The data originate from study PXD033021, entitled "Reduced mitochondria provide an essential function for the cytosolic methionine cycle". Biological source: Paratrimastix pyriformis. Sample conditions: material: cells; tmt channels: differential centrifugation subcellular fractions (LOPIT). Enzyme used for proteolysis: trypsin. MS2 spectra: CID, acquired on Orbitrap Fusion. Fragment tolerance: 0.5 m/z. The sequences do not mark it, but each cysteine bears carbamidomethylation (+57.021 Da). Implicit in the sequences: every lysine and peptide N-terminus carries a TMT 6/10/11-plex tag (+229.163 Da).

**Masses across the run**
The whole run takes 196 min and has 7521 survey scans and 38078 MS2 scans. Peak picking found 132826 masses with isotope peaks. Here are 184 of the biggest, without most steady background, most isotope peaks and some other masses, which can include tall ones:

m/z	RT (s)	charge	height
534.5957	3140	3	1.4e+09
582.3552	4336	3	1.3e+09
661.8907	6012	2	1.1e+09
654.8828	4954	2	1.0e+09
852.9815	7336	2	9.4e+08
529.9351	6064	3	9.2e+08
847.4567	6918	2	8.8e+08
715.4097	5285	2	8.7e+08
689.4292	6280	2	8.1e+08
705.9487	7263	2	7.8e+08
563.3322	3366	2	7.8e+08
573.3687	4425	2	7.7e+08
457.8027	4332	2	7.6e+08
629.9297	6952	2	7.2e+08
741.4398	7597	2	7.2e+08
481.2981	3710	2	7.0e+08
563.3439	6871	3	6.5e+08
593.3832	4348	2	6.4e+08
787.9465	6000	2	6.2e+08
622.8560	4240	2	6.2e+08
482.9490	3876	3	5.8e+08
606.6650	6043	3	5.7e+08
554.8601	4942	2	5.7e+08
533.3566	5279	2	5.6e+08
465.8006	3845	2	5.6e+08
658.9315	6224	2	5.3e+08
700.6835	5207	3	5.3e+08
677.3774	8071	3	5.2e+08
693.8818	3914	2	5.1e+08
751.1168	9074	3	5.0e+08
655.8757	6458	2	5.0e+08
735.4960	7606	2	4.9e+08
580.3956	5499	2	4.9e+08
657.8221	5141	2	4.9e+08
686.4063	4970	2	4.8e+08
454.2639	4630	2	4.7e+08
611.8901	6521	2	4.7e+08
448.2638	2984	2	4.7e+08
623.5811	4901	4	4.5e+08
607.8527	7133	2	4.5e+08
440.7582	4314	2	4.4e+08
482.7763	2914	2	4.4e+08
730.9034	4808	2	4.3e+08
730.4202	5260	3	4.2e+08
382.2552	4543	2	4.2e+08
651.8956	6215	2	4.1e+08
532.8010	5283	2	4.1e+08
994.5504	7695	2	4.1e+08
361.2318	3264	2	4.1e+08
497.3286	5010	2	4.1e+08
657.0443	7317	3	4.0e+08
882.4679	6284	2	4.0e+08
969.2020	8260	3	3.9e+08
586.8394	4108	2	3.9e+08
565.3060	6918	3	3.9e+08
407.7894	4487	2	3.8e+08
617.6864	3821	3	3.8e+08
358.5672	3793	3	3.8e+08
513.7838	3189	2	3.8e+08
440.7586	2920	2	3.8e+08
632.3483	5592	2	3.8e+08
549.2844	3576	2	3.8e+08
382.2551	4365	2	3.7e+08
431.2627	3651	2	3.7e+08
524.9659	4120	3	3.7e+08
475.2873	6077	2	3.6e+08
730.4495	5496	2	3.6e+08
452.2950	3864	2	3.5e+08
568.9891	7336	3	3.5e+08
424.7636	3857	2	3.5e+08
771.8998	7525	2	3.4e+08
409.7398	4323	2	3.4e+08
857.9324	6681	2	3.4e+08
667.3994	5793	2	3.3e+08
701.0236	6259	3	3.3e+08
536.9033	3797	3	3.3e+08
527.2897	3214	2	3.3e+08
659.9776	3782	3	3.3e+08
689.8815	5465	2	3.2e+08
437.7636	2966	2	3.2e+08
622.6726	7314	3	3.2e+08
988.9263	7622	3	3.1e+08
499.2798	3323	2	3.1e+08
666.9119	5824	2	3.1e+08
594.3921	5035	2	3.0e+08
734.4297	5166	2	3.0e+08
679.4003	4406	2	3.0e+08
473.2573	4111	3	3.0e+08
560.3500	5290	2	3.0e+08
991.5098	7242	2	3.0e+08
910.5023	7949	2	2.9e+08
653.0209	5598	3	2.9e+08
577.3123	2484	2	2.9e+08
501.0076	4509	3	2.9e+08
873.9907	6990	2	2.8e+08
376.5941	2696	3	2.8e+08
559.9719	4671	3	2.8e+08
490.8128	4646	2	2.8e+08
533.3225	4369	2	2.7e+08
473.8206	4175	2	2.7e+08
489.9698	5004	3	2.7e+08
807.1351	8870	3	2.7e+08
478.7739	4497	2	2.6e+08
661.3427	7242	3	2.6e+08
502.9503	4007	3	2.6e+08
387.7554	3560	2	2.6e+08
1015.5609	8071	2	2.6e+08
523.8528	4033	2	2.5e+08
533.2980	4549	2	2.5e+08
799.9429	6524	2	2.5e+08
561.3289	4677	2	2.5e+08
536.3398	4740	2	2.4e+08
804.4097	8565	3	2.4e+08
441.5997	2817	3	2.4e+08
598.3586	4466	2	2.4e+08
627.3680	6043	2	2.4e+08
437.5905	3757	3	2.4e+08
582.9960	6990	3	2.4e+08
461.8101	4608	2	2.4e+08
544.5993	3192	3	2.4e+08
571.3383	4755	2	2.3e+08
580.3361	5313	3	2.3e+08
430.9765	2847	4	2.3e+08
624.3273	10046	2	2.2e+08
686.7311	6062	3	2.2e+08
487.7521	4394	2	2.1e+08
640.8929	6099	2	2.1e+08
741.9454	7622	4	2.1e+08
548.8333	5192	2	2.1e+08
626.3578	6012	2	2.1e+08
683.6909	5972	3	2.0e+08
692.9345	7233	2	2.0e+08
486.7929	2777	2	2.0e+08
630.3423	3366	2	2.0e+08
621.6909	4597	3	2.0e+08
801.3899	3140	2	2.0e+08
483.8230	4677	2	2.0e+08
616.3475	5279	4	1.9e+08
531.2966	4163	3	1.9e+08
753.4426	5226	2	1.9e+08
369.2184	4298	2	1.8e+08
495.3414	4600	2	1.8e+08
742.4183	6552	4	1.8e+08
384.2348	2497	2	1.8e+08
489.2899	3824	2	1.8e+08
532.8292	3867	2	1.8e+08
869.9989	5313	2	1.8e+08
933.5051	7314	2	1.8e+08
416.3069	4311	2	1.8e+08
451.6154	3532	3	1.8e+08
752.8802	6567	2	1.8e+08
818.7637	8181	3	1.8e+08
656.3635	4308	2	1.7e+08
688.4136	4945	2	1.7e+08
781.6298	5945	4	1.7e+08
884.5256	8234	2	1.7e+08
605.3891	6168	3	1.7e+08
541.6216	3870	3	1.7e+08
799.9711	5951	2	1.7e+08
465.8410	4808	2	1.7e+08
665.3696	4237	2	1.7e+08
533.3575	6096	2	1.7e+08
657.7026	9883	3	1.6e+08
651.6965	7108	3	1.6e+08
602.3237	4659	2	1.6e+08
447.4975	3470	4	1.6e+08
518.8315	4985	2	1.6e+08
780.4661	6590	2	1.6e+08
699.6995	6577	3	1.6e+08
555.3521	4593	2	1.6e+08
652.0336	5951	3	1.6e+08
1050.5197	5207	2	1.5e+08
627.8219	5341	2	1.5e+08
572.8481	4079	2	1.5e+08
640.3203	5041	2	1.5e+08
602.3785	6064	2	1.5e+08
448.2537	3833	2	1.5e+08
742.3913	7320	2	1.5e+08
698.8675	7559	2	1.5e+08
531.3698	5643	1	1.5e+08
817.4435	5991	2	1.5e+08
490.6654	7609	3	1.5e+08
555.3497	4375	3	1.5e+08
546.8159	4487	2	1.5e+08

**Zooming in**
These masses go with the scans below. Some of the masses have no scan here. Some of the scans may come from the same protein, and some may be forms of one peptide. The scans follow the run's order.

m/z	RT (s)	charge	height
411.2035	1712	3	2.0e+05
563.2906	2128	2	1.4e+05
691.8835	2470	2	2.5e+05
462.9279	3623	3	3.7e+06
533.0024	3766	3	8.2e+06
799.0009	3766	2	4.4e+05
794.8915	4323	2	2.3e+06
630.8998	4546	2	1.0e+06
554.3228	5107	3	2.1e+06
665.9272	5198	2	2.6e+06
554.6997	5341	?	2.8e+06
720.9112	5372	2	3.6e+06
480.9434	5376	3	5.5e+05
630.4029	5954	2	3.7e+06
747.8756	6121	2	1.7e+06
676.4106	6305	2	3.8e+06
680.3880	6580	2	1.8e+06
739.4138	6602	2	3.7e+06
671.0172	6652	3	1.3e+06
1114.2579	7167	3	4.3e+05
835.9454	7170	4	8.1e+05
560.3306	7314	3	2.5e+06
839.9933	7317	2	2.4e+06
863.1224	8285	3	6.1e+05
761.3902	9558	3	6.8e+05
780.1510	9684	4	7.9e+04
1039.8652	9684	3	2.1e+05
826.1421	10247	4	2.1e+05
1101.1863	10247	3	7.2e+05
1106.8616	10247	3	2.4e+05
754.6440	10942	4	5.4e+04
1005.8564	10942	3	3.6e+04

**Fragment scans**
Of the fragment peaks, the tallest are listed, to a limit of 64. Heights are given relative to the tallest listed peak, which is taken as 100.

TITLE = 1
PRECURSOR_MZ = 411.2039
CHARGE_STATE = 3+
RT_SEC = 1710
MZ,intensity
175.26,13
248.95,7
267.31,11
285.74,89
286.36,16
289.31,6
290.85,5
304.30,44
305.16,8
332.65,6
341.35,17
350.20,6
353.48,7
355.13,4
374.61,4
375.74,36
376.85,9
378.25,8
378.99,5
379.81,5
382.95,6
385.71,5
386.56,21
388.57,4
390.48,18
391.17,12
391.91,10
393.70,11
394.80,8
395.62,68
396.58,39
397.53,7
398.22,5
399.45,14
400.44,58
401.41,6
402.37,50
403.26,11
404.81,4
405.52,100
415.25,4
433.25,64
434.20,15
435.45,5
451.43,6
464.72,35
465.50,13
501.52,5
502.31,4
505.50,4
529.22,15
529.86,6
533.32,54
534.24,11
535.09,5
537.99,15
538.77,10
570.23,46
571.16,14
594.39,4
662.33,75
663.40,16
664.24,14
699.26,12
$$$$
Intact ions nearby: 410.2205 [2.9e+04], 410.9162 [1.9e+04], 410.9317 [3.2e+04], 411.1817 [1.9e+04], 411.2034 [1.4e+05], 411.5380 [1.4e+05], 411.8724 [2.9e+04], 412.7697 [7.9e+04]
Peptide candidates: {"TAMEHEER": "99%"}
Protein: Uncharacterized protein (PAPYR_10120, A0ABQ8UCE1)
Peak annotations:
  175.26 y1
  285.74 y4 2+
  304.30 y2
  341.35 y5-H2O 2+
  350.20 y5 2+
  400.44 b5 2+
  402.37 b2
  403.26 b2 isotope
  405.52 parent-H2O 3+
  415.25 y3-H2O
  433.25 y3
  434.20 y3 isotope
  451.43 y7 2+
  464.72 b6 2+
  529.22 b7 2+
  533.32 b3
  534.24 b3 isotope
  570.23 y4
  571.16 y4 isotope
  662.33 b4
  663.40 b4 isotope
  699.26 y5

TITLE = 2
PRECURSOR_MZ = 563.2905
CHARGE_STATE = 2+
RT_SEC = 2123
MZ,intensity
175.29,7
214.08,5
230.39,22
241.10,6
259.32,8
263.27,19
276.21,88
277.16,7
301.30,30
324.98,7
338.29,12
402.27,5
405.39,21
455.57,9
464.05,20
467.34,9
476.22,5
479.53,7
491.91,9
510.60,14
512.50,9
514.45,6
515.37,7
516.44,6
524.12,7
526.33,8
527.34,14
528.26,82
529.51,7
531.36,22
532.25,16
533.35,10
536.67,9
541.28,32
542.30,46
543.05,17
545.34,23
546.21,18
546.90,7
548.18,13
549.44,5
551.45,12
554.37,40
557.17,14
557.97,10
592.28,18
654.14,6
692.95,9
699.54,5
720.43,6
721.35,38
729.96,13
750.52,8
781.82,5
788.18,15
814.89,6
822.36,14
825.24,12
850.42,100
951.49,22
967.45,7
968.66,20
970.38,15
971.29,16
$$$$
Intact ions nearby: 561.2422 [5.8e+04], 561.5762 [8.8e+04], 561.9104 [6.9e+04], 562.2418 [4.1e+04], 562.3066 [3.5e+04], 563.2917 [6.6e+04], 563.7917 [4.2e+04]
Peptide candidates: {"AYQEETR": "98%"}
Protein: Uncharacterized protein (PAPYR_10120, A0ABQ8UCE1)
Peak annotations:
  175.29 y1
  276.21 y2
  301.30 b1
  405.39 y3
  464.05 b2
  554.37 parent-H2O 2+
  592.28 b3
  721.35 b4
  825.24 y6
  850.42 b5
  951.49 b6

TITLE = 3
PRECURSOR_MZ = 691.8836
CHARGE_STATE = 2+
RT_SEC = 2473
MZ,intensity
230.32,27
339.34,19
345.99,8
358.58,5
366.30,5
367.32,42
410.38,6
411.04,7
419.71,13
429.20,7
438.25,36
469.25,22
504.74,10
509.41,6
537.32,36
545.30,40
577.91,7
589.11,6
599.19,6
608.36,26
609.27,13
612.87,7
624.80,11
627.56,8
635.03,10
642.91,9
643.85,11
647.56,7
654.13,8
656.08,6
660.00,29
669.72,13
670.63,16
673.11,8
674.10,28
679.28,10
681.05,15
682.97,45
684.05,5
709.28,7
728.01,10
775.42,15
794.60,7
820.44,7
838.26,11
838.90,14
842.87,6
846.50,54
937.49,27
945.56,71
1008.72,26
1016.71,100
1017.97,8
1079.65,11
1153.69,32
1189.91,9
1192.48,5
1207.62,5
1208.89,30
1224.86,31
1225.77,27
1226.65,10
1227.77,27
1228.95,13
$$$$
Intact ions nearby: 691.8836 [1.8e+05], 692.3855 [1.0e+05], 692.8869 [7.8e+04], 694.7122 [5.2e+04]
Peptide candidates: {"HAVATEVAAER": "99%"}
Protein: Uncharacterized protein (PAPYR_10120, A0ABQ8UCE1)
Peak annotations:
  339.34 a1
  367.32 b1
  410.38 a2
  429.20 y4-NH3
  438.25 b2
  509.41 a3
  537.32 b3
  545.30 y5
  608.36 b4
  609.27 b4 isotope
  682.97 parent-H2O 2+
  709.28 b5
  775.42 y7
  820.44 b6-H2O
  838.26 b6
  846.50 y8
  937.49 b7
  945.56 y9
  1008.72 b8
  1016.71 y10
  1079.65 b9
  1208.89 b10

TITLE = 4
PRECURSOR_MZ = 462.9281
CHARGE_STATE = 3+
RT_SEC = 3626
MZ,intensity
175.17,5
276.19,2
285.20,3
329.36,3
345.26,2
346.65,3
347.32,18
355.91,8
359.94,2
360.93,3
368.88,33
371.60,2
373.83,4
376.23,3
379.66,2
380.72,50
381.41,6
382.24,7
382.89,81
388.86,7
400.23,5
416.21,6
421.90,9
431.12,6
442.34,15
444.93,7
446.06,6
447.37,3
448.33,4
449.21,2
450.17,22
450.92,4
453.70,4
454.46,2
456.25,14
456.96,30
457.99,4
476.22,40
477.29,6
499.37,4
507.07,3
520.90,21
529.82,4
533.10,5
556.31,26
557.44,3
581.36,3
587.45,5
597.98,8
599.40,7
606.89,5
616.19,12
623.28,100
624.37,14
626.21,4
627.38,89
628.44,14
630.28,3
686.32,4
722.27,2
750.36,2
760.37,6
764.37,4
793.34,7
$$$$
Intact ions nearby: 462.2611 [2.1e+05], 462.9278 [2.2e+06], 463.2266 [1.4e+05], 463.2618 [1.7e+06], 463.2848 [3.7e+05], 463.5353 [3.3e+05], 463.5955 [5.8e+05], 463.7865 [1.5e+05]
Peptide candidates: {"VAVGAHFEATR": "99%"}
Protein: UBR-type domain-containing protein (PAPYR_8638, A0ABQ8UDN7)
Peak annotations:
  175.17 y1
  276.19 y2
  347.32 y3
  380.72 y6 2+
  382.24 b2-H2O
  382.89 b6 2+
  400.23 b2
  416.21 y7 2+
  456.25 b7 2+
  456.96 parent-H2O 3+
  476.22 y4
  477.29 y4 isotope
  499.37 b3
  520.90 b8 2+ or y10-H2O 2+
  529.82 y10 2+
  556.31 b4 or b9 2+
  623.28 y5
  624.37 y5 isotope
  627.38 b5
  628.44 b5 isotope
  760.37 y6
  764.37 b6

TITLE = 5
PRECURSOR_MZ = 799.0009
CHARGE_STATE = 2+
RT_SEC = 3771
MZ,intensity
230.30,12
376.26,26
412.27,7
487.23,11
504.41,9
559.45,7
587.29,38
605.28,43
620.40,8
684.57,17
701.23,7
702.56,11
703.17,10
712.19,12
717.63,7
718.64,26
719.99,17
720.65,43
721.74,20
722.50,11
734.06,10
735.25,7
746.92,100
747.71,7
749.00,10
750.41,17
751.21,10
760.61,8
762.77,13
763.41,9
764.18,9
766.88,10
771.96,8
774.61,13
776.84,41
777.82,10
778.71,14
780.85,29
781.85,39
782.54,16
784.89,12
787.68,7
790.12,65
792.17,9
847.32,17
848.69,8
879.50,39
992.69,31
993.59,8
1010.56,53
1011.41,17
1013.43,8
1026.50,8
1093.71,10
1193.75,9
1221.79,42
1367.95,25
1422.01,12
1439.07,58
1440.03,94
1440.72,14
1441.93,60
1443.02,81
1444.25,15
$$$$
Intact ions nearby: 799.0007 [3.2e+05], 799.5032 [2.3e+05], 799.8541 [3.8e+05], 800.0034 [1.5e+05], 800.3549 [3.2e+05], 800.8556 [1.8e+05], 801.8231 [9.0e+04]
Peptide candidates: {"KYEITQK": "99%"}
Protein: Mitogen-activated protein kinase (PAPYR_8005, A0ABQ8UBN5)
Peak annotations:
  376.26 y1
  487.23 y2-NH3
  504.41 y2
  559.45 a1
  587.29 b1
  605.28 y3
  701.23 y4-NH3
  718.64 y4
  750.41 b2
  790.12 parent-H2O 2+
  847.32 y5
  879.50 b3
  992.69 b4
  993.59 b4 isotope
  1010.56 y6
  1011.41 y6 isotope
  1093.71 b5
  1193.75 a6
  1221.79 b6

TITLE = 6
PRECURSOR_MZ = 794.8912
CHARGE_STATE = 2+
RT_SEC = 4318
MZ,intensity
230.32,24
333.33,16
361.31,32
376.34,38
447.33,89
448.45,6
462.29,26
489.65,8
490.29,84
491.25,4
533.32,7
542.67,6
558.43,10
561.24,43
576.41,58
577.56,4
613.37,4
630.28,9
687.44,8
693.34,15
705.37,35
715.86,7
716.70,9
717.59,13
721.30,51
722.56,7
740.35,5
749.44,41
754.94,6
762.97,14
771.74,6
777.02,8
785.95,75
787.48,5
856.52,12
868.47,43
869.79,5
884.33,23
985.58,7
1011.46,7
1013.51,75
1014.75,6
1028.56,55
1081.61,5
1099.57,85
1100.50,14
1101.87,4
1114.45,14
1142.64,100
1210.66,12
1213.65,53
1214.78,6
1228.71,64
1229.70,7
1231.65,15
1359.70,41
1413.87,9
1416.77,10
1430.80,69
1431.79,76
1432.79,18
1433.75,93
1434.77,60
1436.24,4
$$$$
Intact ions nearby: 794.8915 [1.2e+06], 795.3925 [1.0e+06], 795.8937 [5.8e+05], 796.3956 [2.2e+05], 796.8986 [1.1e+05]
Peptide candidates: {"MEACYEEAK": "99%"}
Protein: Uncharacterized protein (PAPYR_10120, A0ABQ8UCE1)
Peak annotations:
  333.33 a1
  361.31 b1
  376.34 y1
  447.33 y2
  448.45 y2 isotope
  462.29 a2
  490.29 b2
  491.25 b2 isotope
  533.32 a3
  558.43 y3-H2O
  561.24 b3
  576.41 y3
  577.56 y3 isotope
  687.44 y4-H2O
  693.34 a4
  705.37 y4
  721.30 b4
  785.95 parent-H2O 2+
  856.52 a5
  868.47 y5
  884.33 b5
  1011.46 y6-NH3
  1013.51 b6
  1028.56 y6
  1081.61 y7-H2O
  1099.57 y7
  1100.50 y7 isotope
  1114.45 a7
  1142.64 b7
  1210.66 y8-H2O
  1213.65 b8
  1214.78 b8 isotope
  1228.71 y8
  1229.70 y8 isotope

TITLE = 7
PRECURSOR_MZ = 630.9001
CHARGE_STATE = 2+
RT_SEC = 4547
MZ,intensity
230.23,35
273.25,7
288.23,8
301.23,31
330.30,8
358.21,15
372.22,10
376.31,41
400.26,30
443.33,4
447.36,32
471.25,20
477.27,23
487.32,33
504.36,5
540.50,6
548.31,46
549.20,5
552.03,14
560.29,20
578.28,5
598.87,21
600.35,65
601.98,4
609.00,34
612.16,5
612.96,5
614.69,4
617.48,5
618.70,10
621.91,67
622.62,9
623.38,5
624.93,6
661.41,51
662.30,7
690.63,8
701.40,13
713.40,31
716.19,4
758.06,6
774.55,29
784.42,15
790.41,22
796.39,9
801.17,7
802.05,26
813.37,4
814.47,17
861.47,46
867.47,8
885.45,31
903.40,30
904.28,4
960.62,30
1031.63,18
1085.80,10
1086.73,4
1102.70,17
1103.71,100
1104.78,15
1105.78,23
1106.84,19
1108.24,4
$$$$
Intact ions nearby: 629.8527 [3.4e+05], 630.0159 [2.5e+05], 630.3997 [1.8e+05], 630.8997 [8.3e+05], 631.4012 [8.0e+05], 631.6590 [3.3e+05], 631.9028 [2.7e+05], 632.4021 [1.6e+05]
Peptide candidates: {"QELIATK": "65%", "EQLLTAK": "30%"}
Different peptides fit this precursor.
Protein: IQ motif (PAPYR_3025, A0ABQ8UNM7), if the peptide is right
Peak annotations for the leading candidate:
  330.30 a1
  358.21 b1
  376.31 y1
  477.27 y2
  487.32 b2
  548.31 y3
  549.20 y3 isotope
  600.35 b3
  621.91 parent-H2O 2+
  661.41 y4
  662.30 y4 isotope
  713.40 b4
  774.55 y5
  784.42 b5
  867.47 b6-H2O
  885.45 b6
  903.40 y6
  904.28 y6 isotope

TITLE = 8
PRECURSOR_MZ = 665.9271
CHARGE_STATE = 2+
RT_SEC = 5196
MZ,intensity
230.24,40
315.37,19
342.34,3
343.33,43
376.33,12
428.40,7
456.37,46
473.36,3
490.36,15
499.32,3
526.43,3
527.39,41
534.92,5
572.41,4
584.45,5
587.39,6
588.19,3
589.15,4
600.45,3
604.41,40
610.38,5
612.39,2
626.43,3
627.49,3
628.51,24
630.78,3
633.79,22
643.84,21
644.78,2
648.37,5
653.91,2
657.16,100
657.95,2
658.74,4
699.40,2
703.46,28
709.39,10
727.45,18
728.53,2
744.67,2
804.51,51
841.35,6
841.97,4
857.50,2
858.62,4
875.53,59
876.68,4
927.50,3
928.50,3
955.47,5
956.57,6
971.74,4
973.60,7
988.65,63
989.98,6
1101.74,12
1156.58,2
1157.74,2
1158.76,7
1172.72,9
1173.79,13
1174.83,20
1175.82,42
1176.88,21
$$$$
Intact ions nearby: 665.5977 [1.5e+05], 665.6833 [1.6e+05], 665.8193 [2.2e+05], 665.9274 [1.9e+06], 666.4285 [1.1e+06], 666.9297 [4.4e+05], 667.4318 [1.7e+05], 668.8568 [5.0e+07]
Peptide candidates: {"LLATVNNK": "99%"}
Protein: DNA damage-binding protein 1 (PAPYR_6140, A0ABQ8UL21)
Peak annotations:
  315.37 a1
  343.33 b1
  376.33 y1
  428.40 a2
  456.37 b2
  473.36 y2-NH3
  490.36 y2
  499.32 a3
  527.39 b3
  587.39 y3-NH3
  588.19 y3-NH3 isotope
  600.45 a4
  604.41 y3
  610.38 b4-H2O
  628.51 b4
  657.16 parent-H2O 2+
  703.46 y4
  709.39 b5-H2O
  727.45 b5
  728.53 b5 isotope
  804.51 y5
  857.50 y6-H2O
  875.53 y6
  876.68 y6 isotope
  955.47 b7
  988.65 y7

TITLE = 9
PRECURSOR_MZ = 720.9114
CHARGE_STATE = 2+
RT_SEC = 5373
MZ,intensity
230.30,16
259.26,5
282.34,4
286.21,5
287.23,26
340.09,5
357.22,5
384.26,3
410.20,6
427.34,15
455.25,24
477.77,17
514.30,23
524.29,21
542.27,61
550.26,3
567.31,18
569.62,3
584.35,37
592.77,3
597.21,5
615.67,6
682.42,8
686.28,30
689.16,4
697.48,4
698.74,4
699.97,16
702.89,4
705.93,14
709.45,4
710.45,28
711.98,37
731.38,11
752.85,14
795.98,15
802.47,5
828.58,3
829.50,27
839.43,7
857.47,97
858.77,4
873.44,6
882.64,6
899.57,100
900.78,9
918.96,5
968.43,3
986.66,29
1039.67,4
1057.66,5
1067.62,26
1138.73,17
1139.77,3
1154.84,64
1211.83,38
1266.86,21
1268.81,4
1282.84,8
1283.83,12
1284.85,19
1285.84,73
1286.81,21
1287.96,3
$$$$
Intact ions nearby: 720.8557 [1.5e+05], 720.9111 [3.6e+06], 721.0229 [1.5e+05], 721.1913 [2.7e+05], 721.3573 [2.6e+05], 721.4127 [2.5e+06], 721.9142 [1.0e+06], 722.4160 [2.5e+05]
Peptide candidates: {"GPASPAFPLAQR": "99%"}
Protein: UBR-type domain-containing protein (PAPYR_8638, A0ABQ8UDN7)
Peak annotations:
  259.26 a1
  286.21 y2-NH3
  287.23 b1
  357.22 y3-NH3
  384.26 b2
  427.34 a3
  455.25 b3
  514.30 a4
  524.29 b4-H2O
  542.27 b4
  567.31 y5-NH3
  584.35 y5
  682.42 a6
  710.45 b6
  711.98 parent-H2O 2+
  731.38 y6
  802.47 y7
  829.50 a7
  839.43 b7-H2O
  857.47 b7
  899.57 y8
  986.66 y9
  1057.66 y10
  1067.62 b9
  1138.73 b10
  1139.77 b10 isotope
  1154.84 y11
  1266.86 b11

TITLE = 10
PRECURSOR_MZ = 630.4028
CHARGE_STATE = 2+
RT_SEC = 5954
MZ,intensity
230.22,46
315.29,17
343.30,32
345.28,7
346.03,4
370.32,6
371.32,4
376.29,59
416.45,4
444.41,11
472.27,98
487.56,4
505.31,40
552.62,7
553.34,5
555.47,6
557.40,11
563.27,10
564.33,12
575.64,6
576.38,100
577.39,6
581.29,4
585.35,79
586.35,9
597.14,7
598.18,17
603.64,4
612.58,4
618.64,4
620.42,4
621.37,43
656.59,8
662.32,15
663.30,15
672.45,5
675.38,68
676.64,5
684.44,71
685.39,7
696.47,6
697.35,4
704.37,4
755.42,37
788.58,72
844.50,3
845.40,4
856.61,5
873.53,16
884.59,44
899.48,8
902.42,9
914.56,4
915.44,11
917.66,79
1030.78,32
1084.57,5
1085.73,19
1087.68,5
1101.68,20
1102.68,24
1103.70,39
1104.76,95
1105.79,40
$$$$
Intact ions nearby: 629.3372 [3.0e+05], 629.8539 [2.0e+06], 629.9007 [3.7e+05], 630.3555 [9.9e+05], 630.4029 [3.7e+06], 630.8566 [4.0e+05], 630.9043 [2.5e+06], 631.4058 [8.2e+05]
Peptide candidates: {"LELVAEK": "99%"}
Protein: DNA damage-binding protein 1 (PAPYR_6140, A0ABQ8UL21)
Peak annotations:
  315.29 a1
  343.30 b1
  376.29 y1
  444.41 a2
  472.27 b2
  505.31 y2
  557.40 a3
  576.38 y3
  577.39 y3 isotope
  585.35 b3
  586.35 b3 isotope
  621.37 parent-H2O 2+
  675.38 y4
  684.44 b4
  685.39 b4 isotope
  755.42 b5
  788.58 y5
  856.61 a6
  884.59 b6
  899.48 y6-H2O
  917.66 y6

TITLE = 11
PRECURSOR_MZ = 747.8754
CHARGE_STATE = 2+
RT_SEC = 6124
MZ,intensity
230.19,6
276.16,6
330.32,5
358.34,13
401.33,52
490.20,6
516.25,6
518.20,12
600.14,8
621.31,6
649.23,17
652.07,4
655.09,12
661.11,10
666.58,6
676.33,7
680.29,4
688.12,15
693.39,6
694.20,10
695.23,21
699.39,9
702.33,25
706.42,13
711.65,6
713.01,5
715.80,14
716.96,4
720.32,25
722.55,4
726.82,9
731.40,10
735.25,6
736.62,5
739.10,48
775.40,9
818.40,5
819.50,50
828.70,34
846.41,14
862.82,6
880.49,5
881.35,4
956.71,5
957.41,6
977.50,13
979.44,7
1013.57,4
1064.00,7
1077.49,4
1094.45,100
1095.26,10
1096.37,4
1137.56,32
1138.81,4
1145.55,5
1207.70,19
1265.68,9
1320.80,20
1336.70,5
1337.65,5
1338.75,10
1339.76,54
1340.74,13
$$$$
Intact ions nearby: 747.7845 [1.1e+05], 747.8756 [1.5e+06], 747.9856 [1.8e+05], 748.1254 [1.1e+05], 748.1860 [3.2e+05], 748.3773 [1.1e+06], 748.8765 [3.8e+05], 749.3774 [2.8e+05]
Peptide candidates: {"QCMAVCDLLR": "99%"}
Protein: UBR-type domain-containing protein (PAPYR_8638, A0ABQ8UDN7)
Peak annotations:
  330.32 a1
  358.34 b1
  401.33 y3
  490.20 a2
  516.25 y4
  518.20 b2
  621.31 a3
  649.23 b3
  676.33 y5
  702.33 b4-H2O
  720.32 b4
  739.10 parent-H2O 2+
  775.40 y6
  819.50 b5
  846.41 y7
  977.50 y8
  979.44 b6
  1077.49 b7-NH3
  1094.45 b7
  1095.26 b7 isotope
  1137.56 y9
  1207.70 b8
  1320.80 b9

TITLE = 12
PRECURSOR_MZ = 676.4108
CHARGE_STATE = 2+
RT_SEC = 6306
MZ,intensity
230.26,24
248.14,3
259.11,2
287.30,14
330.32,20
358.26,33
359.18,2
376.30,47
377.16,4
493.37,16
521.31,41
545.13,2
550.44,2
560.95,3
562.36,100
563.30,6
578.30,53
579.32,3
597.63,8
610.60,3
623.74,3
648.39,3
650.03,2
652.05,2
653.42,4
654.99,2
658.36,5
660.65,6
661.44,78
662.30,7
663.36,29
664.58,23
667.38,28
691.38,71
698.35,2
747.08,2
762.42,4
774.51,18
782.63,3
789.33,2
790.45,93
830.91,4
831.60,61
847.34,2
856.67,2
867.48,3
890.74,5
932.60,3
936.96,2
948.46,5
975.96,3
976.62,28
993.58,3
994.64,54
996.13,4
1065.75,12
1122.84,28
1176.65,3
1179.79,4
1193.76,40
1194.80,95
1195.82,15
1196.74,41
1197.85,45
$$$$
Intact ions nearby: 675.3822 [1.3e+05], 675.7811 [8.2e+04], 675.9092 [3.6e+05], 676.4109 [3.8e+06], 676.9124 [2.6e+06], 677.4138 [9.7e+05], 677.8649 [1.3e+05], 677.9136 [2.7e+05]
Peptide candidates: {"GAYGIVWK": "99%"}
Protein: Mitogen-activated protein kinase (PAPYR_8005, A0ABQ8UBN5)
Peak annotations:
  287.30 b1
  330.32 a2
  358.26 b2
  376.30 y1
  377.16 y1 isotope
  493.37 a3
  521.31 b3
  562.36 y2
  563.30 y2 isotope
  578.30 b4
  579.32 b4 isotope
  661.44 y3
  662.30 y3 isotope
  663.36 a5
  667.38 parent-H2O 2+
  691.38 b5
  774.51 y4
  790.45 b6
  831.60 y5
  976.62 b7
  994.64 y6
  1065.75 y7

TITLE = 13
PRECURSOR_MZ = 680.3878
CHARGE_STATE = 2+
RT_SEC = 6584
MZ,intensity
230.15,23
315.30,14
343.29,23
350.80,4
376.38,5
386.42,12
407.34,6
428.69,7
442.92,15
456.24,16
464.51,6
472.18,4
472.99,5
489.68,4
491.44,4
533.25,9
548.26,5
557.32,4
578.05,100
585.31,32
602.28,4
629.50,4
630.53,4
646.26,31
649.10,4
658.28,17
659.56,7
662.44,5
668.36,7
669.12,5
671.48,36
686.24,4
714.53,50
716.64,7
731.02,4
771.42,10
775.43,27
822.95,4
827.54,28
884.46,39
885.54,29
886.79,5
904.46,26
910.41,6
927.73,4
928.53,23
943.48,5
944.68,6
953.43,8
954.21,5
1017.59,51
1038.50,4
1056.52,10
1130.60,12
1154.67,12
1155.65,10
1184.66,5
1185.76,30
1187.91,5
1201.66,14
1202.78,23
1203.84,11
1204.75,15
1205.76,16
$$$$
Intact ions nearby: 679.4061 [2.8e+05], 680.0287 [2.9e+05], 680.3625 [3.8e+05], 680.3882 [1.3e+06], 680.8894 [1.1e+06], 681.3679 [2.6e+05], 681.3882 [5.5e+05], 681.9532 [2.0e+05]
Peptide candidates: {"LLEELTQER": "99%"}
Protein: IQ motif (PAPYR_3025, A0ABQ8UNM7)
Peak annotations:
  315.30 a1
  343.29 b1
  456.24 b2
  533.25 y4
  557.32 a3
  585.31 b3
  629.50 y5-NH3
  646.26 y5
  671.48 parent-H2O 2+
  714.53 b4
  775.43 y6
  827.54 b5
  904.46 y7
  928.53 b6
  1017.59 y8
  1038.50 b7-H2O
  1056.52 b7
  1185.76 b8

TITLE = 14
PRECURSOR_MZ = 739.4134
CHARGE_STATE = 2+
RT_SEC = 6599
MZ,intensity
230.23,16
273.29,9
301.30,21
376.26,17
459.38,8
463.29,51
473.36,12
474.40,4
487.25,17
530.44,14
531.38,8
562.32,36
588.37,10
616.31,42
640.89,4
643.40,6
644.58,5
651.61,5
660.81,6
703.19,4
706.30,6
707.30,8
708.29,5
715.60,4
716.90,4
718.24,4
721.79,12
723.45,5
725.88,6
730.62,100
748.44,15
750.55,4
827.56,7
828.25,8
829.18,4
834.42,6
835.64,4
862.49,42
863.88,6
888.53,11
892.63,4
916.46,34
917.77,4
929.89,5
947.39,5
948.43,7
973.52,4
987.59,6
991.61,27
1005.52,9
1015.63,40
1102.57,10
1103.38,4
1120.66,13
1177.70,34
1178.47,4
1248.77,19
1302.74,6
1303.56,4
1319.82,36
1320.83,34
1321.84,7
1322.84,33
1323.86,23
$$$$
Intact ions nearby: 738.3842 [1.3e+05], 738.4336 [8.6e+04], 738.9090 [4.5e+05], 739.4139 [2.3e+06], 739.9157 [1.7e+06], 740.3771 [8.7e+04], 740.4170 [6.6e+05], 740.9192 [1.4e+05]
Peptide candidates: {"AWENWVSK": "99%"}
Protein: Uncharacterized protein (PAPYR_10120, A0ABQ8UCE1)
Peak annotations:
  273.29 a1
  301.30 b1
  376.26 y1
  459.38 a2
  463.29 y2
  487.25 b2
  562.32 y3
  588.37 a3
  616.31 b3
  730.62 parent-H2O 2+
  748.44 y4
  862.49 y5
  888.53 a5
  916.46 b5
  973.52 y6-H2O
  987.59 a6
  991.61 y6
  1015.63 b6
  1102.57 b7
  1103.38 b7 isotope
  1177.70 y7

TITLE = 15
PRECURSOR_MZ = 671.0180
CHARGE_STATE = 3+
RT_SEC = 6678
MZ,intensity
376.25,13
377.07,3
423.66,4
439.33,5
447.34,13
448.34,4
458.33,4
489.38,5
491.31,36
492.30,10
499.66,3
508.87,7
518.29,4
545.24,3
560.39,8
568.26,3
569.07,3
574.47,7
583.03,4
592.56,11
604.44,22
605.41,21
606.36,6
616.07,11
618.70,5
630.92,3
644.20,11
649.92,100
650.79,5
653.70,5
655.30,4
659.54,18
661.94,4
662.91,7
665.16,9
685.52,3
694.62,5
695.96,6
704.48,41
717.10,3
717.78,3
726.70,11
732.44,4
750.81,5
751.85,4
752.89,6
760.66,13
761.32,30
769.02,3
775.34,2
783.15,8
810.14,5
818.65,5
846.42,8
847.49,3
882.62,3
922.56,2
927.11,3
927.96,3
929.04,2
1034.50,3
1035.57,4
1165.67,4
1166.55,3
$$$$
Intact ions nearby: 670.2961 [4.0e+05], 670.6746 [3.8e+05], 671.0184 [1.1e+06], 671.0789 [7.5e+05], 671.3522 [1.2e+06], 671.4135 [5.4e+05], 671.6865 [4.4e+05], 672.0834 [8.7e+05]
Peptide candidates: {"PMFPGSSTMNQLDK": "99%"}
Protein: Mitogen-activated protein kinase (PAPYR_8005, A0ABQ8UBN5)
Peak annotations:
  376.25 y1
  377.07 y1 isotope
  491.31 y2
  492.30 y2 isotope
  604.44 y3
  655.30 y10 2+
  665.16 parent-H2O 3+
  704.48 b11 2+
  732.44 y4
  761.32 b12 2+
  1034.50 b8

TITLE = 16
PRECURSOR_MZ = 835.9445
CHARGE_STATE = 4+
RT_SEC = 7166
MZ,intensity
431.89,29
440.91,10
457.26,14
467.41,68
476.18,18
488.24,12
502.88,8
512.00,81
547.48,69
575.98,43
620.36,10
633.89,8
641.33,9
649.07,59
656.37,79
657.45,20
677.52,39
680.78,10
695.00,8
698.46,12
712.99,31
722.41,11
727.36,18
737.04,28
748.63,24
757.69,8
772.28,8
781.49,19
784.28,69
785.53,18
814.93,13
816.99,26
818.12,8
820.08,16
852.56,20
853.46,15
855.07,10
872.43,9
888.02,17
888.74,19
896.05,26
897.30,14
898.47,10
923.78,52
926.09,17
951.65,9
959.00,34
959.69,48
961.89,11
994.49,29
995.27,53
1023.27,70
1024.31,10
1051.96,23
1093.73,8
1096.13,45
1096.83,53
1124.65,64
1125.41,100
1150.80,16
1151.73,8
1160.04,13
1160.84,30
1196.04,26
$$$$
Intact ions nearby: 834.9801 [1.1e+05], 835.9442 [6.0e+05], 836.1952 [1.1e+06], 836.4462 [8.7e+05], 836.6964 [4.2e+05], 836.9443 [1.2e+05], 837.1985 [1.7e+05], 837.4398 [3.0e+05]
Peptide candidates: {"LGGPPAGTAAAGPATAAAAAAAAGGPASSLGAPAAGGQR": "99%"}
Protein: DNA damage-binding protein 1 (PAPYR_6140, A0ABQ8UL21)
Peak annotations:
  457.26 b3
  488.24 y5
  620.36 y14 2+
  649.07 y15 2+
  656.37 y7
  657.45 y7 isotope
  677.52 y16 2+
  712.99 y17 2+
  722.41 b6
  727.36 y8
  748.63 y18 2+
  784.28 y9 or y19 2+
  852.56 b19 2+ or a8
  855.07 y21 2+
  888.02 b20 2+
  897.30 y10
  923.78 b21 2+
  926.09 y23 2+
  951.65 b9
  959.00 b22 2+
  961.89 y24 2+
  1023.27 b24 2+
  1051.96 b25 2+
  1093.73 b11
  1096.13 y27 2+
  1124.65 y28 2+
  1160.04 y29 2+
  1196.04 y30 2+

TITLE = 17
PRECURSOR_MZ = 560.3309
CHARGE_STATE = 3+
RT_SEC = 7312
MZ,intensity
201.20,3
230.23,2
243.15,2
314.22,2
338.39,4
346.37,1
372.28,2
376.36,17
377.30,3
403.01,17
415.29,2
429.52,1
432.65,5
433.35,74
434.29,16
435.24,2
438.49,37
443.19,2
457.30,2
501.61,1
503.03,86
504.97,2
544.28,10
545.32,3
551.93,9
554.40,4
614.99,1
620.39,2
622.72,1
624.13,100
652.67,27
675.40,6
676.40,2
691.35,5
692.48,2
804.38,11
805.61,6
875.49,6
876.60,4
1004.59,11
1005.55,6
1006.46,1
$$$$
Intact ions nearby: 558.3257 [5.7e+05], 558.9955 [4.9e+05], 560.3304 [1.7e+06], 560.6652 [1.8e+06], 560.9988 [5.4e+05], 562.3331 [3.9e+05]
Peptide candidates: {"GAVYALAELEGK": "99%"}
Protein: DNA damage-binding protein 1 (PAPYR_6140, A0ABQ8UL21)
Peak annotations:
  338.39 y4 2+
  376.36 y1
  377.30 y1 isotope
  403.01 b6 2+ or y5 2+
  415.29 y2-H2O
  433.35 y2
  434.29 y2 isotope
  438.49 y6 2+ or b7 2+
  457.30 b3
  503.03 b8 2+
  544.28 y3-H2O
  554.40 parent-H2O 3+
  624.13 b10 2+
  652.67 b11 2+ or y10-H2O 2+
  675.40 y4
  676.40 y4 isotope
  691.35 b5
  692.48 b5 isotope
  804.38 y5 or b6
  1004.59 b8
  1005.55 b8 isotope

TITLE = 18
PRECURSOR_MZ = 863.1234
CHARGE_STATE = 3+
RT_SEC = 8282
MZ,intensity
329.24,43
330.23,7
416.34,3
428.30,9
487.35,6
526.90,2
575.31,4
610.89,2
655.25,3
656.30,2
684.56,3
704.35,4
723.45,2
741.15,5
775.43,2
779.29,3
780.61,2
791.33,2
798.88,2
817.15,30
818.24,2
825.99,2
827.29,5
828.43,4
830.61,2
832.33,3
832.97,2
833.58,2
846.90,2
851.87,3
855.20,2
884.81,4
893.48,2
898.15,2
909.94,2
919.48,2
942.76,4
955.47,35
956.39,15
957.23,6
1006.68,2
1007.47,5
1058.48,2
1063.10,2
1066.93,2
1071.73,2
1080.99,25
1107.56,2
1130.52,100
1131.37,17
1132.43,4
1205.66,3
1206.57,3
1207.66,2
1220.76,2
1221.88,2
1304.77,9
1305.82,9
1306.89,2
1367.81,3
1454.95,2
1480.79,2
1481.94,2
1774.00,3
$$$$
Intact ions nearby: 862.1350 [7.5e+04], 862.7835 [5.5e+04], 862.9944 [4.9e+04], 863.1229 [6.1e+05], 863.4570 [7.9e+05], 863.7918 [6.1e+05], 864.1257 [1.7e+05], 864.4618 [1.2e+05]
Peptide candidates: {"WAPATAQPPAFITSSGAEFVPGR": "99%"}
Protein: UBR-type domain-containing protein (PAPYR_8638, A0ABQ8UDN7)
Peak annotations:
  329.24 y3
  416.34 b1
  428.30 y4
  487.35 b2
  575.31 y5
  655.25 b4
  704.35 y6
  741.15 b12 2+
  775.43 y7
  817.15 y16 2+
  825.99 b14-H2O 2+
  827.29 b6
  832.33 y8
  898.15 b16-H2O 2+
  919.48 y9
  942.76 b17 2+
  955.47 b7
  956.39 b7 isotope
  1071.73 b19-H2O 2+
  1080.99 b19 2+
  1107.56 y11
  1130.52 b20 2+
  1480.79 b12
  1481.94 b12 isotope

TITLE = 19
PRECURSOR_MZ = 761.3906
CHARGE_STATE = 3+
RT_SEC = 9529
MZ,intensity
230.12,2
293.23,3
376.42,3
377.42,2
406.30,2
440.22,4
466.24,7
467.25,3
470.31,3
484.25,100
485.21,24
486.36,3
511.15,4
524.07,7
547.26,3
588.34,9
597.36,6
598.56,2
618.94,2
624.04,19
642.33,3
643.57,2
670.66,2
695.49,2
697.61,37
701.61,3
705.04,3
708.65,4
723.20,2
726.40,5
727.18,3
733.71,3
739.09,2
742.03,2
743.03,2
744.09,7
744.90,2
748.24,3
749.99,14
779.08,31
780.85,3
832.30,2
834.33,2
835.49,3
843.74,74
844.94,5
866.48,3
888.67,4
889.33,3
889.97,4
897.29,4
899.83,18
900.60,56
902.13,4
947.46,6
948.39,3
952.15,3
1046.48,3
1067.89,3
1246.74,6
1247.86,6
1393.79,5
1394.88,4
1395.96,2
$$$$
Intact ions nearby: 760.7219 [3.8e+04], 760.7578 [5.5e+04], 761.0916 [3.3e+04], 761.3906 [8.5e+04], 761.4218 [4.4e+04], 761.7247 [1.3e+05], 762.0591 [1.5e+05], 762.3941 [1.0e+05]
Peptide candidates: {"AFVDGDIVEAFYELPPDR": "99%"}
Protein: DNA damage-binding protein 1 (PAPYR_6140, A0ABQ8UL21)
Peak annotations:
  466.24 y4-H2O
  484.25 y4
  485.21 y4 isotope
  588.34 b9 2+
  597.36 y5
  618.94 y10 2+
  624.04 b10 2+
  697.61 b11 2+
  726.40 y6
  779.08 b12 2+
  843.74 b13 2+
  899.83 b14 2+
  947.46 b7
  948.39 b7 isotope
  1246.74 b10
  1393.79 b11
  1394.88 b11 isotope

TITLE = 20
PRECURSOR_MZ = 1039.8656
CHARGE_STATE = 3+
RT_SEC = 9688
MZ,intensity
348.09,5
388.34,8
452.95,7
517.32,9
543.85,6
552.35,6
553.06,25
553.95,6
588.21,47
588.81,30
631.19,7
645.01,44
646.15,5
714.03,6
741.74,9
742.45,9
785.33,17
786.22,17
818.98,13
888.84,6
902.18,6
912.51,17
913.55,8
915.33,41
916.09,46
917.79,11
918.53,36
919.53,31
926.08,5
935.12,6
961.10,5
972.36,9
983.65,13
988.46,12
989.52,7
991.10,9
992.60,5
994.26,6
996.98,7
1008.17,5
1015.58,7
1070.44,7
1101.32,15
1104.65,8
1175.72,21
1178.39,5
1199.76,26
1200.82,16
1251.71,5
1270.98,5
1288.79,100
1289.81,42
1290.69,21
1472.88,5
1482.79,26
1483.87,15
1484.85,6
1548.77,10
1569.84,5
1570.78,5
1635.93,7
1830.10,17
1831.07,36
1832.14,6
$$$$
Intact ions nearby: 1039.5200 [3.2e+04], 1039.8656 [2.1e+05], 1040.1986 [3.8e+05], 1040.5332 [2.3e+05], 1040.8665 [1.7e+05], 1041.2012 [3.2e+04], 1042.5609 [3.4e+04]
Peptide candidates: {"SAPSCTAEAALPYSPDAPLAPLSDFLAR": "90%"}
Protein: UBR-type domain-containing protein (PAPYR_8638, A0ABQ8UDN7)
Peak annotations:
  388.34 b2
  517.32 b8 2+
  553.06 b9 2+
  645.01 b11 2+
  741.74 y14 2+
  785.33 y15 2+
  915.33 y17 2+
  918.53 y8
  972.36 y18 2+
  1015.58 b8-H2O
  1104.65 b9
  1175.72 b10
  1199.76 y11
  1200.82 y11 isotope
  1270.98 y12
  1288.79 b11
  1289.81 b11 isotope
  1482.79 y14
  1483.87 y14 isotope
  1548.77 b13
  1569.84 y15
  1570.78 y15 isotope
  1635.93 b14
  1830.10 y17

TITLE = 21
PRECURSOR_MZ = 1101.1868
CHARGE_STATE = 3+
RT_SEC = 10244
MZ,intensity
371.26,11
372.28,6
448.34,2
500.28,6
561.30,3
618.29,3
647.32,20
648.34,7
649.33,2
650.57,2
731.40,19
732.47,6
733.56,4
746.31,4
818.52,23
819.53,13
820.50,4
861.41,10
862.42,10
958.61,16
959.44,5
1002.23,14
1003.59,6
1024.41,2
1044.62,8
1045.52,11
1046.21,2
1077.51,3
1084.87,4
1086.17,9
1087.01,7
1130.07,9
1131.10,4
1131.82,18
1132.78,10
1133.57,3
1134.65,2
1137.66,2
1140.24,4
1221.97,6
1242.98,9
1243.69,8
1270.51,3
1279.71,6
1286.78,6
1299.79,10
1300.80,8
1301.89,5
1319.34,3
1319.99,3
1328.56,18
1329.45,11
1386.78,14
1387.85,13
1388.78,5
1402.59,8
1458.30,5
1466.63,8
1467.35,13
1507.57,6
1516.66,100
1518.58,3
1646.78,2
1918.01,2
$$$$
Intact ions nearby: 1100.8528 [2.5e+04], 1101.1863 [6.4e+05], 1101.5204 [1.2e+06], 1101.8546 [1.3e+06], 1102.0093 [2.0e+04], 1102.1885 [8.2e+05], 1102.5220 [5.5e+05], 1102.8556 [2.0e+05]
Peptide candidates: {"AFLGLSPESPASPMDDCCLYDVFEVPR": "99%"}
Protein: UBR-type domain-containing protein (PAPYR_8638, A0ABQ8UDN7)
Peak annotations:
  371.26 y3
  448.34 b2
  500.28 y4
  561.30 b3
  618.29 b4
  647.32 y5
  648.34 y5 isotope
  731.40 b5
  732.47 b5 isotope
  746.31 y6
  818.52 b6
  819.53 b6 isotope
  861.41 y7
  958.61 y15 2+
  1002.23 y16 2+
  1024.41 y8
  1044.62 b8
  1086.17 y18 2+
  1131.82 b9
  1132.78 b9 isotope
  1137.66 y9
  1242.98 y21 2+
  1279.71 y10-H2O
  1299.79 b11
  1300.80 b11 isotope
  1328.56 b22 2+
  1386.78 b12
  1387.85 b12 isotope

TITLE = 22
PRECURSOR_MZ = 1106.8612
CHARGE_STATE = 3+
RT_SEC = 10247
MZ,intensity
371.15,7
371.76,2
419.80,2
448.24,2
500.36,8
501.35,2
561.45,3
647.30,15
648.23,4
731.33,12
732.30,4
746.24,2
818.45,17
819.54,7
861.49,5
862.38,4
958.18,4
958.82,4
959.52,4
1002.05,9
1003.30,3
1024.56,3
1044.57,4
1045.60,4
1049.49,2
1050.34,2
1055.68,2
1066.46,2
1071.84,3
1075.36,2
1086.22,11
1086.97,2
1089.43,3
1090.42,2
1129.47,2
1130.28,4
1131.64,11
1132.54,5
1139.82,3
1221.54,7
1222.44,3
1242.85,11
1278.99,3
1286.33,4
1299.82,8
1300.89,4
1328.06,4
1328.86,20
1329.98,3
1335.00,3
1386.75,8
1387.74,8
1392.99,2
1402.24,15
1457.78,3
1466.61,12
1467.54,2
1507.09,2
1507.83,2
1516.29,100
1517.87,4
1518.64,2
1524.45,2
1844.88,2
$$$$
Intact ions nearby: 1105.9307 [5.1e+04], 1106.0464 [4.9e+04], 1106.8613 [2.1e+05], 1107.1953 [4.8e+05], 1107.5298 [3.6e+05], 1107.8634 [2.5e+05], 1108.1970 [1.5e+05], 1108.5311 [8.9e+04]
Peptide candidates: {"AFLGLSPESPASPM(ox)DDCCLYDVFEVPR isolated at M+1": "90%"}
Protein: UBR-type domain-containing protein (PAPYR_8638, A0ABQ8UDN7)
Peak annotations:
  371.15 y3
  448.24 b2
  500.36 y4
  501.35 y4 isotope
  561.45 b3
  647.30 y5
  648.23 y5 isotope
  731.33 b5
  732.30 b5 isotope
  746.24 y6
  818.45 b6
  819.54 b6 isotope
  861.49 y7
  1002.05 b17-H2O 2+
  1024.56 y8
  1044.57 b8
  1045.60 y17 2+
  1131.64 b9
  1132.54 b9 isotope
  1299.82 b11
  1300.89 b11 isotope
  1386.75 b12
  1387.74 b12 isotope
  1457.78 y11

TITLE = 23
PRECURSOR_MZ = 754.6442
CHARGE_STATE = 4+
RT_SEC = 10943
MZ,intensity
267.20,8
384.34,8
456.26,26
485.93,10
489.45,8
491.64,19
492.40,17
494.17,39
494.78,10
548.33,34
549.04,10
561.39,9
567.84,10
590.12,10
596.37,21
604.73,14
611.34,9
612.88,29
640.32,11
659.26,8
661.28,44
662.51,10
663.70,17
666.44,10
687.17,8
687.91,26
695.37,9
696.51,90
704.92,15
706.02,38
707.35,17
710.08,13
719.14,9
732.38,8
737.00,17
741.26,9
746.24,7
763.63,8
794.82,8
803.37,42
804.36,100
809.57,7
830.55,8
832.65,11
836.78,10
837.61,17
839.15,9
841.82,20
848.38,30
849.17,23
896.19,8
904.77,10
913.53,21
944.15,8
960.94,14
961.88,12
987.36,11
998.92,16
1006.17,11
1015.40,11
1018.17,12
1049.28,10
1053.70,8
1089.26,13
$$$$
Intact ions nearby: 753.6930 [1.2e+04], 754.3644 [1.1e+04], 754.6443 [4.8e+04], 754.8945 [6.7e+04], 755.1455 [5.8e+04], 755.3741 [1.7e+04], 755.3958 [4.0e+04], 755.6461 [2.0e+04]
Peptide candidates: {"AVDLLVAALEDATLAEGM(ox)PQTASAEQR": "90%"}
Protein: UBR-type domain-containing protein (PAPYR_8638, A0ABQ8UDN7)
Peak annotations:
  494.17 y9 2+
  548.33 b9 2+
  567.84 y10 2+
  590.12 y5
  596.37 y11 2+
  661.28 y6
  696.51 y13 2+
  706.02 b12 2+
  803.37 y15 2+
  804.36 b14-H2O 2+
  839.15 y16 2+
  960.94 y18 2+
  987.36 y9
  1006.17 b18-H2O 2+

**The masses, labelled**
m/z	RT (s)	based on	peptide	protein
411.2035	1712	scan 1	TAMEHEER	Uncharacterized protein (A0ABQ8UCE1)
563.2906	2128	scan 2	AYQEETR	Uncharacterized protein (A0ABQ8UCE1)
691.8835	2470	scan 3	HAVATEVAAER	Uncharacterized protein (A0ABQ8UCE1)
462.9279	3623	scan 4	VAVGAHFEATR	UBR-type domain-containing protein (A0ABQ8UDN7)
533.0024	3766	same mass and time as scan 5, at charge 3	KYEITQK	Mitogen-activated protein kinase (A0ABQ8UBN5)
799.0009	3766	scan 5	KYEITQK	Mitogen-activated protein kinase (A0ABQ8UBN5)
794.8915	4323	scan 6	MEACYEEAK	Uncharacterized protein (A0ABQ8UCE1)
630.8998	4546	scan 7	QELIATK (uncertain)	IQ motif (A0ABQ8UNM7), if the peptide is right
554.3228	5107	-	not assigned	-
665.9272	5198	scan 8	LLATVNNK	DNA damage-binding protein 1 (A0ABQ8UL21)
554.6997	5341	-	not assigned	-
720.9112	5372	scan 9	GPASPAFPLAQR	UBR-type domain-containing protein (A0ABQ8UDN7)
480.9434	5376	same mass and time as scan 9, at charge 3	GPASPAFPLAQR	UBR-type domain-containing protein (A0ABQ8UDN7)
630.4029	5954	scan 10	LELVAEK	DNA damage-binding protein 1 (A0ABQ8UL21)
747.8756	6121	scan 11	QCMAVCDLLR	UBR-type domain-containing protein (A0ABQ8UDN7)
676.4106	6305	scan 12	GAYGIVWK	Mitogen-activated protein kinase (A0ABQ8UBN5)
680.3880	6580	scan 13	LLEELTQER	IQ motif (A0ABQ8UNM7)
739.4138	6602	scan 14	AWENWVSK	Uncharacterized protein (A0ABQ8UCE1)
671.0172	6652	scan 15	PMFPGSSTMNQLDK	Mitogen-activated protein kinase (A0ABQ8UBN5)
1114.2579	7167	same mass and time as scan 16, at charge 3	LGGPPAGTAAAGPATAAAAAAAAGGPASSLGAPAAGGQR	DNA damage-binding protein 1 (A0ABQ8UL21)
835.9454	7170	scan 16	LGGPPAGTAAAGPATAAAAAAAAGGPASSLGAPAAGGQR	DNA damage-binding protein 1 (A0ABQ8UL21)
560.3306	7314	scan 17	GAVYALAELEGK	DNA damage-binding protein 1 (A0ABQ8UL21)
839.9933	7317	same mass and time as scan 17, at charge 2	GAVYALAELEGK	DNA damage-binding protein 1 (A0ABQ8UL21)
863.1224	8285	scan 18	WAPATAQPPAFITSSGAEFVPGR	UBR-type domain-containing protein (A0ABQ8UDN7)
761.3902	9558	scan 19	AFVDGDIVEAFYELPPDR	DNA damage-binding protein 1 (A0ABQ8UL21)
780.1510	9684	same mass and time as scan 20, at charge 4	SAPSCTAEAALPYSPDAPLAPLSDFLAR	UBR-type domain-containing protein (A0ABQ8UDN7)
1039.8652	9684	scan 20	SAPSCTAEAALPYSPDAPLAPLSDFLAR	UBR-type domain-containing protein (A0ABQ8UDN7)
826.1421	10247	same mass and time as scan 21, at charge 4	AFLGLSPESPASPMDDCCLYDVFEVPR	UBR-type domain-containing protein (A0ABQ8UDN7)
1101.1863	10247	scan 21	AFLGLSPESPASPMDDCCLYDVFEVPR	UBR-type domain-containing protein (A0ABQ8UDN7)
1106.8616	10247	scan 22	AFLGLSPESPASPM(ox)DDCCLYDVFEVPR isolated at M+1	UBR-type domain-containing protein (A0ABQ8UDN7)
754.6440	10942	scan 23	AVDLLVAALEDATLAEGM(ox)PQTASAEQR	UBR-type domain-containing protein (A0ABQ8UDN7)
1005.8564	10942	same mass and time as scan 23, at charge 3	AVDLLVAALEDATLAEGM(ox)PQTASAEQR	UBR-type domain-containing protein (A0ABQ8UDN7)

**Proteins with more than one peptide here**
- Scans 1, 2, 3, 6 and 14: 5 peptides of Uncharacterized protein (PAPYR_10120, A0ABQ8UCE1). These scans cover residues 15-25, 147-154, 208-215, 228-236 and 339-345 of its 633 residues.
- Scans 4, 9, 11, 18, 20, 21, 22 and 23: 7 peptides of UBR-type domain-containing protein (PAPYR_8638, A0ABQ8UDN7). These scans cover residues 382-409, 788-837, 995-1021, 1181-1192, 1267-1277 and 1530-1539 of its 2080 residues.
- Scans 5, 12 and 15: 3 peptides of Mitogen-activated protein kinase (PAPYR_8005, A0ABQ8UBN5). These scans cover residues 12-18, 22-29 and 216-229 of its 550 residues.
- Scans 8, 10, 16, 17 and 19: 5 peptides of DNA damage-binding protein 1 (PAPYR_6140, A0ABQ8UL21). These scans cover residues 834-872, 903-909, 913-932 and 1132-1149 of its 1175 residues.